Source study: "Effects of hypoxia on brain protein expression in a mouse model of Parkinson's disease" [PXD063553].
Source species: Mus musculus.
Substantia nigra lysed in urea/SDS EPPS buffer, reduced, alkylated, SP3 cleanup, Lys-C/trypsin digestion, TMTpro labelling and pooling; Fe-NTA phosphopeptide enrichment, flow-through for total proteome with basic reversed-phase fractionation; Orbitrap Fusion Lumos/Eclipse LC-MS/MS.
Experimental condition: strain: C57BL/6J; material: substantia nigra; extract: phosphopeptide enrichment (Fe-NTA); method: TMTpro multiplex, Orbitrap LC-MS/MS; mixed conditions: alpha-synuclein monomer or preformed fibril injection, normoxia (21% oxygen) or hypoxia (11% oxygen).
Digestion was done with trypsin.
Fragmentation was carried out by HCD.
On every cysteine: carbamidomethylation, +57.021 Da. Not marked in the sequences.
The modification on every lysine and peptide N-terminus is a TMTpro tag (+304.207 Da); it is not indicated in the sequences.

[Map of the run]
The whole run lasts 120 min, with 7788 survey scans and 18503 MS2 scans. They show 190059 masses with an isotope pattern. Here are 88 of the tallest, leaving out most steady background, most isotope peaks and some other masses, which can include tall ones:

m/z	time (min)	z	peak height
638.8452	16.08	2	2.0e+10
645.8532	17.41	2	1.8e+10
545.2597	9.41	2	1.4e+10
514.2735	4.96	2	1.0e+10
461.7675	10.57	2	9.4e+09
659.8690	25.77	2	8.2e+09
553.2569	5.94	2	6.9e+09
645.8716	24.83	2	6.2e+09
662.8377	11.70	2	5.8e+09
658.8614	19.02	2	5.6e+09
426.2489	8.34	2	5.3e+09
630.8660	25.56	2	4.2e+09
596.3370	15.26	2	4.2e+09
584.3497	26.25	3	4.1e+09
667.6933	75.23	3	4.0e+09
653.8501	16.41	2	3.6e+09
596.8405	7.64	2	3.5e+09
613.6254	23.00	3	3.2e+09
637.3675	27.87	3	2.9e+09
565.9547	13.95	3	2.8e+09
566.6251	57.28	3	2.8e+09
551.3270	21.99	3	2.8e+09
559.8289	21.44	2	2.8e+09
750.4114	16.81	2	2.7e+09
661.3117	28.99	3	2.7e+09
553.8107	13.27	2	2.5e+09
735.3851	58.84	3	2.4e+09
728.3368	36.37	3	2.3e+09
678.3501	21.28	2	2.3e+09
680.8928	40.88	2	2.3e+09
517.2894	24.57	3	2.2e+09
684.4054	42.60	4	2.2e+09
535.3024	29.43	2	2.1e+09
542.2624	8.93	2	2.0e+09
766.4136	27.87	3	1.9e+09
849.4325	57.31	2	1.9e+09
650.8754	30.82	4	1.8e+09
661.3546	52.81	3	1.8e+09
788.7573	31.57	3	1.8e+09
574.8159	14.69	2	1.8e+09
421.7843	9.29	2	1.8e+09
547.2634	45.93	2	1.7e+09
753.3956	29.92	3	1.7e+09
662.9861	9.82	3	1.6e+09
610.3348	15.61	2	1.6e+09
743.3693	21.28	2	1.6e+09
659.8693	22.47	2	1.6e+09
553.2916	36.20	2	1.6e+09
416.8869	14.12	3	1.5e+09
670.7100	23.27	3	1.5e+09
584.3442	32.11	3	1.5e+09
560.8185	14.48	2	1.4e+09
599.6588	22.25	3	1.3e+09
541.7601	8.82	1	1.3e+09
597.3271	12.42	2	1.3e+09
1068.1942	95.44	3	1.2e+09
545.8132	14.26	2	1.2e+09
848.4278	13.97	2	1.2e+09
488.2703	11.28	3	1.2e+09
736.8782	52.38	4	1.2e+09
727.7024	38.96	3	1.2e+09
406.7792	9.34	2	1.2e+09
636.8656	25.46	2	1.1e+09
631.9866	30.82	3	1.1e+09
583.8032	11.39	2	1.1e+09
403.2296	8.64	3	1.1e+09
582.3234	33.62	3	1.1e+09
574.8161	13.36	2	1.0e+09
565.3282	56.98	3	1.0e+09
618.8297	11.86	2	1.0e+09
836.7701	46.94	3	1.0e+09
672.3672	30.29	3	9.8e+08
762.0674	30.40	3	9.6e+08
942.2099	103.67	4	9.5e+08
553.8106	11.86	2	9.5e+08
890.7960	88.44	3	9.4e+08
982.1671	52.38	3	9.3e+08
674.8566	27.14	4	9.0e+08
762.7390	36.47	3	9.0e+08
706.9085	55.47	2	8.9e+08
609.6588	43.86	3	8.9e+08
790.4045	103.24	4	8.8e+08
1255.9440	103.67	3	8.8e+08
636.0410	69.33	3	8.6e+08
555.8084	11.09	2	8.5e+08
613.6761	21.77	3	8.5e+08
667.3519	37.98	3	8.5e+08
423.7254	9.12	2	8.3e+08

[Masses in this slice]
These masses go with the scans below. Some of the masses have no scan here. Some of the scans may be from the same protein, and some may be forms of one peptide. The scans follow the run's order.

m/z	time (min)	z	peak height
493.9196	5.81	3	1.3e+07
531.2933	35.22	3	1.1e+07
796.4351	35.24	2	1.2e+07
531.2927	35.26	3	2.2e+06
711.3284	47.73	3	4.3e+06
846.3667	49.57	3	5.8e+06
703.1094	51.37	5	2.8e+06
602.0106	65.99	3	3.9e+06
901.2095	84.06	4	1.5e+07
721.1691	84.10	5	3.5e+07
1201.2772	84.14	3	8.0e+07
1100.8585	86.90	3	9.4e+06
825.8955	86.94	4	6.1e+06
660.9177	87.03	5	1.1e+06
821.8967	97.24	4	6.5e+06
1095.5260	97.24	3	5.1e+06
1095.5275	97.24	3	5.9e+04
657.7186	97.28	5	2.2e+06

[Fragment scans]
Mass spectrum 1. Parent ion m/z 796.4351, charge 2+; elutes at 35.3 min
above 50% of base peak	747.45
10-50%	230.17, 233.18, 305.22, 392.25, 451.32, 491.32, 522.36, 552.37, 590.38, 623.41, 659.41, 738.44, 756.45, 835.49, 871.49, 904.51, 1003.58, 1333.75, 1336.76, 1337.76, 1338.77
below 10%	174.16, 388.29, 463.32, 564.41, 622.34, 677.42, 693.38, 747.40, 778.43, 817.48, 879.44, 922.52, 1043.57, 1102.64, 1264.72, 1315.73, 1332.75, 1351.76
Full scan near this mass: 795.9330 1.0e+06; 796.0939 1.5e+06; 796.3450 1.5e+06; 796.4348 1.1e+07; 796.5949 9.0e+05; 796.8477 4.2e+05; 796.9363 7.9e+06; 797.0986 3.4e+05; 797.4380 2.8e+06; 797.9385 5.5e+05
Plausible peptides:
1. SVVS[+79.9663]PDTAK 99%
Protein: Microtubule-associated protein 1A (Map1a, Q9QYR6)
What each peak is:
- 451.32: y1
- 522.36: y2
- 623.41: y3
- 738.44: y4
- 835.49: y5
- 392.25: b1
- 491.32: b2
- 590.38: b3
- 817.48: y5-H2O
- 904.51: y6-H3PO4
- 1003.58: y7-H3PO4
- 1102.64: y8-H3PO4
- 659.41: b4-H3PO4
- 756.45: b5-H3PO4
- 871.49: b6-H3PO4
- 1043.57: b8-H3PO4
- 463.32: a2
- 747.45: prec-H3PO4++
- 305.22: intact tag

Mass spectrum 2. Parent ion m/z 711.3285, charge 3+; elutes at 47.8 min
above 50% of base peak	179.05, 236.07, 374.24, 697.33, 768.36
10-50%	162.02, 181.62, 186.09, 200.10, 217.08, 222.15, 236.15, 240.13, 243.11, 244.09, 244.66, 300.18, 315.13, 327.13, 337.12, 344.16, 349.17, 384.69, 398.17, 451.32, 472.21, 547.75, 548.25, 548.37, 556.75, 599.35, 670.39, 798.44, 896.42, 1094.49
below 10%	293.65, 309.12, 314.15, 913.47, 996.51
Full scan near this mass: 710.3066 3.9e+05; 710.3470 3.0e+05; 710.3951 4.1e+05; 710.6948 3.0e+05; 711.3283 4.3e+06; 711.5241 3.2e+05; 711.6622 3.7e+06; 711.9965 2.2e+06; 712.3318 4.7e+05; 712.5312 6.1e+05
Plausible peptides:
1. S[+79.9663]PQAQDTLGSLAGGQTGC 90%
Protein: Microtubule-associated protein 1A (Map1a, Q9QYR6)
What each peak is:
- 179.05: y1
- 236.07: y2
- 337.12: y3
- 472.21: b1
- 697.33: b3
- 768.36: b4
- 896.42: b5
- 599.35: b3-H3PO4
- 670.39: b4-H3PO4
- 798.44: b5-H3PO4
- 913.47: b6-H3PO4
- 1094.49: b7-H2O
- 186.09: internal-GQ
- 200.10: internal-QA
- 217.08: internal-DT
- 243.11: internal-GGQ
- 244.09: internal-QD
- 314.15: internal-AGGQ
- 315.13: internal-AQD
- 344.16: internal-GGQT

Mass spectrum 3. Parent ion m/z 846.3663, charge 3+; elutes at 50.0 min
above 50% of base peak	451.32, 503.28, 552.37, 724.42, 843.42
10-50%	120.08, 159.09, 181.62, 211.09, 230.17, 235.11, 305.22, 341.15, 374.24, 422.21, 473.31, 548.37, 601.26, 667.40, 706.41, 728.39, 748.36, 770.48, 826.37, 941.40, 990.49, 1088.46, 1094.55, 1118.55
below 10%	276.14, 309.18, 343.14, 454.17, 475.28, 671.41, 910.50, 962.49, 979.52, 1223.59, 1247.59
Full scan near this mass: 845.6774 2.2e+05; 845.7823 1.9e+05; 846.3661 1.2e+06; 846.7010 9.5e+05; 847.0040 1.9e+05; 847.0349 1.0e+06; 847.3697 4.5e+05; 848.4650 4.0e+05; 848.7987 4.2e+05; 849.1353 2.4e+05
Plausible peptides:
1. S[+79.9663]EPQDFQEDS[+79.9663]WGDTK 99%
Protein: Microtubule-associated protein 1A (Map1a, Q9QYR6)
What each peak is:
- 451.32: y1
- 552.37: y2
- 667.40: y3
- 724.42: y4
- 910.50: y5
- 601.26: b2
- 826.37: b4
- 941.40: b5
- 1088.46: b6
- 706.41: y4-H2O
- 979.52: y6-H3PO4
- 1094.55: y7-H3PO4
- 1223.59: y8-H3PO4
- 503.28: b2-H3PO4
- 728.39: b4-H3PO4
- 843.42: b5-H3PO4
- 990.49: b6-H3PO4
- 1118.55: b7-H3PO4
- 1247.59: b8-H3PO4
- 276.14: internal-FQ
- 341.15: internal-PQD
- 120.08: imm(F)
- 159.09: imm(W)
- 305.22: intact tag

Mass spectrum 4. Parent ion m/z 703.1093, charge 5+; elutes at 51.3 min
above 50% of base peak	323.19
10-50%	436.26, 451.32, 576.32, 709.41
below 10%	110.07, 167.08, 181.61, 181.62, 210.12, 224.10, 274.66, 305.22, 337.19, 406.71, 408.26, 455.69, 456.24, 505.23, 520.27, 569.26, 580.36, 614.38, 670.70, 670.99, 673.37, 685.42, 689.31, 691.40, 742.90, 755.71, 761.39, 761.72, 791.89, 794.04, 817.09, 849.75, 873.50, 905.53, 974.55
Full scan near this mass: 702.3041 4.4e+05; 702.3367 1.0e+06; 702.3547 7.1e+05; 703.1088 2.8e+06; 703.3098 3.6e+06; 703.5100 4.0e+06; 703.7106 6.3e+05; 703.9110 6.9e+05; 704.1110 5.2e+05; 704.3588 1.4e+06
Plausible peptides:
1. MAS[+79.9663]PPPSGPPS[+79.9663]AAHT[+79.9663]PFHQS[+79.9663]PVEEK 35%
2. MAS[+79.9663]PPPS[+79.9663]GPPSAAHT[+79.9663]PFHQS[+79.9663]PVEEK 35%
3. MAS[+79.9663]PPPS[+79.9663]GPPS[+79.9663]AAHTPFHQS[+79.9663]PVEEK 15%
4. something else 15%
Protein: Microtubule-associated protein 1A (Map1a, Q9QYR6)
What each peak is (best match):
- 451.32: y1
- 580.36: y2
- 709.41: y3
- 905.53: y5
- 436.26: b1
- 691.40: y3-H2O
- 974.55: y6-H3PO4
- 576.32: b3-H3PO4
- 673.37: b4-H3PO4
- 408.26: a1
- 110.07: imm(H)
- 305.22: intact tag

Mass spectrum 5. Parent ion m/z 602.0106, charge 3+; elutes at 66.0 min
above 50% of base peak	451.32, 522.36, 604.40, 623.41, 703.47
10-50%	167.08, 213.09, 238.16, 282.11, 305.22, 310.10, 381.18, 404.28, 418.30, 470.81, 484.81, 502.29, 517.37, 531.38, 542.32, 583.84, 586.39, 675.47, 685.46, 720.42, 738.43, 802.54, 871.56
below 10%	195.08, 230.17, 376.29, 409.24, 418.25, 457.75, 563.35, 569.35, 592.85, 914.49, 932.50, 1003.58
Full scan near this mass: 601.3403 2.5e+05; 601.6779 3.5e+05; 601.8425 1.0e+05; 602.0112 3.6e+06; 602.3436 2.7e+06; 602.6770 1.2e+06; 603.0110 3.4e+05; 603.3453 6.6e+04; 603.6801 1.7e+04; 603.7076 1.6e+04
Compared with scan 1, this peptide measures about 212.15 Da heavier. Recurring here: scan 1's y1, y2, y3 and y4. Shifted by that mass: that scan's b1 to 604.40 (b3 here), b2 to 703.47 (b4 here), b3 to 802.54 (b5 here).
Plausible peptides:
1. VLSVVS[+79.9663]PDTAK 99%
Protein: Microtubule-associated protein 1A (Map1a, Q9QYR6)
What each peak is:
- 451.32: y1
- 522.36: y2
- 623.41: y3
- 738.43: y4
- 418.25: y5++
- 404.28: b1
- 517.37: b2
- 604.40: b3
- 703.47: b4
- 802.54: b5
- 720.42: y4-H2O
- 409.24: y5-H2O++
- 1003.58: y7-H3PO4
- 502.29: y7-H3PO4++
- 586.39: b3-H2O
- 685.46: b4-H2O
- 871.56: b6-H3PO4
- 376.29: a1
- 675.47: a4
- 569.35: prec-H3PO4+++
- 213.09: internal-PD
- 305.22: intact tag

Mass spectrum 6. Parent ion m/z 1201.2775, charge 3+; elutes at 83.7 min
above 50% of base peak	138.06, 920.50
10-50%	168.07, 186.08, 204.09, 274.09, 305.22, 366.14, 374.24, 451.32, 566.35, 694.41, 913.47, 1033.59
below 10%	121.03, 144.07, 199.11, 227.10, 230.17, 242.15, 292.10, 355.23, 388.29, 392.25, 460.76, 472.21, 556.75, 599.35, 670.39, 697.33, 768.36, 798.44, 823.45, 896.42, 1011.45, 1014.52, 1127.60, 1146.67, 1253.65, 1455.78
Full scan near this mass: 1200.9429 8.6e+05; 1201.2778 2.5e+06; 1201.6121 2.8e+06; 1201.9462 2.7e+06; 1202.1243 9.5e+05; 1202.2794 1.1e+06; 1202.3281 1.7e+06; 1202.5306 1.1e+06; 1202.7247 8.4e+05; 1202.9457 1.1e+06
Compared with scan 2, this peptide measures about 1469.85 Da heavier. The peaks in common include scan 2's b1, b3, b4 and b5.
Plausible peptides:
1. S[+79.9663]PQAQDTLGSLAGGQTGCTIQLLPEQDK 99%
Protein: Microtubule-associated protein 1A (Map1a, Q9QYR6)
What each peak is:
- 451.32: y1
- 566.35: y2
- 694.41: y3
- 823.45: y4
- 920.50: y5
- 460.76: y5++
- 1033.59: y6
- 1146.67: y7
- 472.21: b1
- 697.33: b3
- 768.36: b4
- 896.42: b5
- 1011.45: b6
- 599.35: b3-H3PO4
- 670.39: b4-H3PO4
- 798.44: b5-H3PO4
- 913.47: b6-H3PO4
- 1014.52: b7-H3PO4
- 1127.60: b8-H3PO4
- 1455.78: b12-H3PO4
- 199.11: internal-PE-CO
- 227.10: internal-PE
- 242.15: internal-IQ
- 355.23: internal-IQL
- 305.22: intact tag

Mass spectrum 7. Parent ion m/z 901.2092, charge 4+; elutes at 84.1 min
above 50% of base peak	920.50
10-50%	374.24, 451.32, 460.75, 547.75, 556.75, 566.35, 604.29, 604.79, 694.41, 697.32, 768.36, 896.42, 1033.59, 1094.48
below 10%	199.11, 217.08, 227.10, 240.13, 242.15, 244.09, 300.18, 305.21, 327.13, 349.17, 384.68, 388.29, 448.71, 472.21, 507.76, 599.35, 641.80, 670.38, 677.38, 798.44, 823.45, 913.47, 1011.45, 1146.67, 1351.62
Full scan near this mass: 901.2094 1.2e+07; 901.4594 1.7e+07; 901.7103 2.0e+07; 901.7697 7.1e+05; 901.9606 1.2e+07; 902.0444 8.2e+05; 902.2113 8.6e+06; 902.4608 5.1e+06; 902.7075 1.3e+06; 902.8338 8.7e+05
Same neutral mass as scan 6, in a different charge state and at about the same time. The peaks in common include scan 6's y1, y2, y3, y4, y5, y5++, y6 and y7.
Plausible peptides:
1. S[+79.9663]PQAQDTLGSLAGGQTGCTIQLLPEQDK 90%
Protein: Microtubule-associated protein 1A (Map1a, Q9QYR6)
What each peak is:
- 451.32: y1
- 566.35: y2
- 694.41: y3
- 823.45: y4
- 920.50: y5
- 460.75: y5++
- 1033.59: y6
- 1146.67: y7
- 472.21: b1
- 697.32: b3
- 768.36: b4
- 896.42: b5
- 1011.45: b6
- 677.38: y3-NH3
- 599.35: b3-H3PO4
- 670.38: b4-H3PO4
- 798.44: b5-H3PO4
- 913.47: b6-H3PO4
- 1094.48: b7-H2O
- 1351.62: b10-H2O
- 199.11: internal-PE-CO
- 217.08: internal-DT
- 227.10: internal-PE
- 242.15: internal-IQ
- 244.09: internal-QD
- 305.21: intact tag

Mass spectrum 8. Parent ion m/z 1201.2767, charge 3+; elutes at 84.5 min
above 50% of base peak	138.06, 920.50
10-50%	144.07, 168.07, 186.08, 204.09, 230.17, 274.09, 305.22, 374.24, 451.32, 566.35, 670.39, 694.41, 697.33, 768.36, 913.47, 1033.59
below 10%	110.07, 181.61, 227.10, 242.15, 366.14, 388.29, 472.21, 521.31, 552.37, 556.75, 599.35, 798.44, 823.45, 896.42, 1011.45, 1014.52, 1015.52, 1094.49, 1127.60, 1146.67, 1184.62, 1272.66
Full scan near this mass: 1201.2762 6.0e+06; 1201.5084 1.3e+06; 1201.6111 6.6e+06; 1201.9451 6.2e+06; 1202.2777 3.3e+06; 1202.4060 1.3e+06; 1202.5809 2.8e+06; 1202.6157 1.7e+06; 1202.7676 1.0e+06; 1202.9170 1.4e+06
Same neutral mass as scan 7, at another charge and at about the same time. Recurring here: scan 7's b6, y1, y2, y3, y4, y5, y6 and y7.
Plausible peptides:
1. S[+79.9663]PQAQDTLGSLAGGQTGCTIQLLPEQDK 99%
Protein: Microtubule-associated protein 1A (Map1a, Q9QYR6)
What each peak is:
- 451.32: y1
- 566.35: y2
- 694.41: y3
- 823.45: y4
- 920.50: y5
- 1033.59: y6
- 1146.67: y7
- 472.21: b1
- 697.33: b3
- 768.36: b4
- 896.42: b5
- 1011.45: b6
- 599.35: b3-H3PO4
- 670.39: b4-H3PO4
- 798.44: b5-H3PO4
- 913.47: b6-H3PO4
- 1014.52: b7-H3PO4
- 1094.49: b7-H2O
- 1127.60: b8-H3PO4
- 1184.62: b9-H3PO4
- 227.10: internal-PE
- 242.15: internal-IQ
- 305.22: intact tag
- 1015.52: b7-H3PO4 iso1

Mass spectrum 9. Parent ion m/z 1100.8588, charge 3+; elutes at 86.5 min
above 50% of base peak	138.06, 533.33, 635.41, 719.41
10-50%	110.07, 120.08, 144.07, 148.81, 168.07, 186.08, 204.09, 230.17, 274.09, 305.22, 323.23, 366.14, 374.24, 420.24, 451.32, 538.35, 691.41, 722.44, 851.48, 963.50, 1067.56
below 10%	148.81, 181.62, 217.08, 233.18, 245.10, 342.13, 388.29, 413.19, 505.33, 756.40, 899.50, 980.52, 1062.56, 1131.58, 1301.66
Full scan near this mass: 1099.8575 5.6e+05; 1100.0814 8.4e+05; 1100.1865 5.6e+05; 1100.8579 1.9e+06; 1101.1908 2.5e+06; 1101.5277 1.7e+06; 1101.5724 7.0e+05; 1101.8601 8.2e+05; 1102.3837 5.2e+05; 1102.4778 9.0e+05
Plausible peptides:
1. DLWPM[+15.9949]VS[+79.9663]PEDTQSLSFSEESPSK 95%
Protein: Microtubule-associated protein 1A (Map1a, Q9QYR6)
What each peak is:
- 451.32: y1
- 538.35: y2
- 635.41: y3
- 722.44: y4
- 851.48: y5
- 980.52: y6
- 1067.56: y7
- 1301.66: y9
- 420.24: b1
- 533.33: b2
- 719.41: b3
- 963.50: b5
- 1062.56: b6
- 899.50: b5-CH4SO
- 1131.58: b7-H3PO4
- 505.33: a2
- 691.41: a3
- 217.08: internal-DT
- 245.10: internal-PM[+15.9949]
- 342.13: internal-PED
- 120.08: imm(F)
- 305.22: intact tag

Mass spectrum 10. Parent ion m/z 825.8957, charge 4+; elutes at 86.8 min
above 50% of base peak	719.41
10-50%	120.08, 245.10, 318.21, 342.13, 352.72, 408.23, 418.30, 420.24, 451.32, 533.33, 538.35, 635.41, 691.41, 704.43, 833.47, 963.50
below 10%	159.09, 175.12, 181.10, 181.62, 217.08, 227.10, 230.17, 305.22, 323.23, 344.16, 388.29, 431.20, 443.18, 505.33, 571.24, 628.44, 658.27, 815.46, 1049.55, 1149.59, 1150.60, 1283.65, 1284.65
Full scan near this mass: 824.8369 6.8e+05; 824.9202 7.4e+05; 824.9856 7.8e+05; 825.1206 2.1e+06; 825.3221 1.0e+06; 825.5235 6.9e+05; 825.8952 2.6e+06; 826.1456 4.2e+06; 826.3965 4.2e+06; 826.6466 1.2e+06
Same neutral mass as scan 9, in a different charge state and at about the same time. A modification may sit on another residue here, which would move the fragments between the two sites. The peaks in common include scan 9's b1, b2, b3, b5, y1, y2 and y3.
Plausible peptides:
1. DLWPM[+15.9949]VSPEDTQSLSFSEES[+79.9663]PSK 98%
Protein: Microtubule-associated protein 1A (Map1a, Q9QYR6)
What each peak is:
- 451.32: y1
- 538.35: y2
- 635.41: y3
- 318.21: y3++
- 420.24: b1
- 533.33: b2
- 719.41: b3
- 963.50: b5
- 1149.59: b7
- 704.43: y4-H3PO4
- 352.72: y4-H3PO4++
- 833.47: y5-H3PO4
- 1049.55: y7-H3PO4
- 1283.65: y9-H3PO4
- 505.33: a2
- 691.41: a3
- 217.08: internal-DT
- 227.10: internal-PE
- 245.10: internal-PM[+15.9949]
- 342.13: internal-PED
- 344.16: internal-PM[+15.9949]V
- 431.20: internal-PM[+15.9949]VS
- 443.18: internal-PEDT
- 571.24: internal-PEDTQ
- 658.27: internal-PEDTQS
- 120.08: imm(F)
- 159.09: imm(W)
- 305.22: intact tag
- 1150.60: b7 iso1
- 1284.65: y9-H3PO4 iso1

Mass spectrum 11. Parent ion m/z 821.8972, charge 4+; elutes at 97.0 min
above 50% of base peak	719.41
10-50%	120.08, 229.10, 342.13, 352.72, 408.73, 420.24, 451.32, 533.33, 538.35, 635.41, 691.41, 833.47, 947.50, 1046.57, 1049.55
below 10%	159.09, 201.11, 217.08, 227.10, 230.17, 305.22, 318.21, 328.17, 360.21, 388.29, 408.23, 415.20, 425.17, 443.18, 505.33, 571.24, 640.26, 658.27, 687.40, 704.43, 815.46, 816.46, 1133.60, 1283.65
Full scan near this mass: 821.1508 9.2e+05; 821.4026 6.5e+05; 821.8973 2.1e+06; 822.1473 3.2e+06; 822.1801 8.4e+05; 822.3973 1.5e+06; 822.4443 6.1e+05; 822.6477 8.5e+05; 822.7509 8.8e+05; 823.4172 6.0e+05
Relative to scan 10, the neutral mass is about 15.99 Da lighter. Shared peaks include that scan's b1, b2, b3, y1, y2, y3 and y3++. Moved by the same mass: scan 10's b5 to 947.50, b7 to 1133.60.
Plausible peptides:
1. DLWPMVSPEDTQSLSFSEES[+79.9663]PSK 99%
Protein: Microtubule-associated protein 1A (Map1a, Q9QYR6)
What each peak is:
- 451.32: y1
- 538.35: y2
- 635.41: y3
- 318.21: y3++
- 420.24: b1
- 533.33: b2
- 719.41: b3
- 816.46: b4
- 947.50: b5
- 1046.57: b6
- 1133.60: b7
- 704.43: y4-H3PO4
- 352.72: y4-H3PO4++
- 833.47: y5-H3PO4
- 1049.55: y7-H3PO4
- 1283.65: y9-H3PO4
- 505.33: a2
- 691.41: a3
- 201.11: internal-PM-CO
- 217.08: internal-DT
- 227.10: internal-PE
- 229.10: internal-PM
- 328.17: internal-PMV
- 342.13: internal-PED
- 415.20: internal-PMVS
- 443.18: internal-PEDT
- 571.24: internal-PEDTQ
- 658.27: internal-PEDTQS
- 120.08: imm(F)
- 159.09: imm(W)
- 305.22: intact tag

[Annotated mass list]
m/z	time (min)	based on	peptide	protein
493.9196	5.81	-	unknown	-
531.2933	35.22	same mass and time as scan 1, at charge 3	SVVS[+79.9663]PDTAK	Map1a
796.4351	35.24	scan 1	SVVS[+79.9663]PDTAK	Map1a
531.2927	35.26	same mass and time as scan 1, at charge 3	SVVS[+79.9663]PDTAK	Map1a
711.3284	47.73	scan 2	S[+79.9663]PQAQDTLGSLAGGQTGC	Map1a
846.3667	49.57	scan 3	S[+79.9663]EPQDFQEDS[+79.9663]WGDTK	Map1a
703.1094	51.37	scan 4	MAS[+79.9663]PPPSGPPS[+79.9663]AAHT[+79.9663]PFHQS[+79.9663]PVEEK (site uncertain)	Map1a
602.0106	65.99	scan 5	VLSVVS[+79.9663]PDTAK	Map1a
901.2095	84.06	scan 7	S[+79.9663]PQAQDTLGSLAGGQTGCTIQLLPEQDK	Map1a
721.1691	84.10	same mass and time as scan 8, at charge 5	S[+79.9663]PQAQDTLGSLAGGQTGCTIQLLPEQDK	Map1a
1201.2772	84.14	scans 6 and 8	S[+79.9663]PQAQDTLGSLAGGQTGCTIQLLPEQDK	Map1a
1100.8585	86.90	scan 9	DLWPM[+15.9949]VS[+79.9663]PEDTQSLSFSEESPSK	Map1a
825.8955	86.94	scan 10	DLWPM[+15.9949]VSPEDTQSLSFSEES[+79.9663]PSK	Map1a
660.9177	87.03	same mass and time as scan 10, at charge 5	DLWPM[+15.9949]VSPEDTQSLSFSEES[+79.9663]PSK	Map1a
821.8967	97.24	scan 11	DLWPMVSPEDTQSLSFSEES[+79.9663]PSK	Map1a
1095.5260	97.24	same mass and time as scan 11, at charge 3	DLWPMVSPEDTQSLSFSEES[+79.9663]PSK	Map1a
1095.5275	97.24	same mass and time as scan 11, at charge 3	DLWPMVSPEDTQSLSFSEES[+79.9663]PSK	Map1a
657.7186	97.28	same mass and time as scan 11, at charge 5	DLWPMVSPEDTQSLSFSEES[+79.9663]PSK	Map1a

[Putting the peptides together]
- Scans 1, 2, 3, 4, 5, 6, 7, 8, 9, 10 and 11: 7 peptides of Microtubule-associated protein 1A (Map1a, Q9QYR6). These scans cover residues 989-1028, 1062-1089, 1142-1152 and 1171-1193 of its 2776 residues.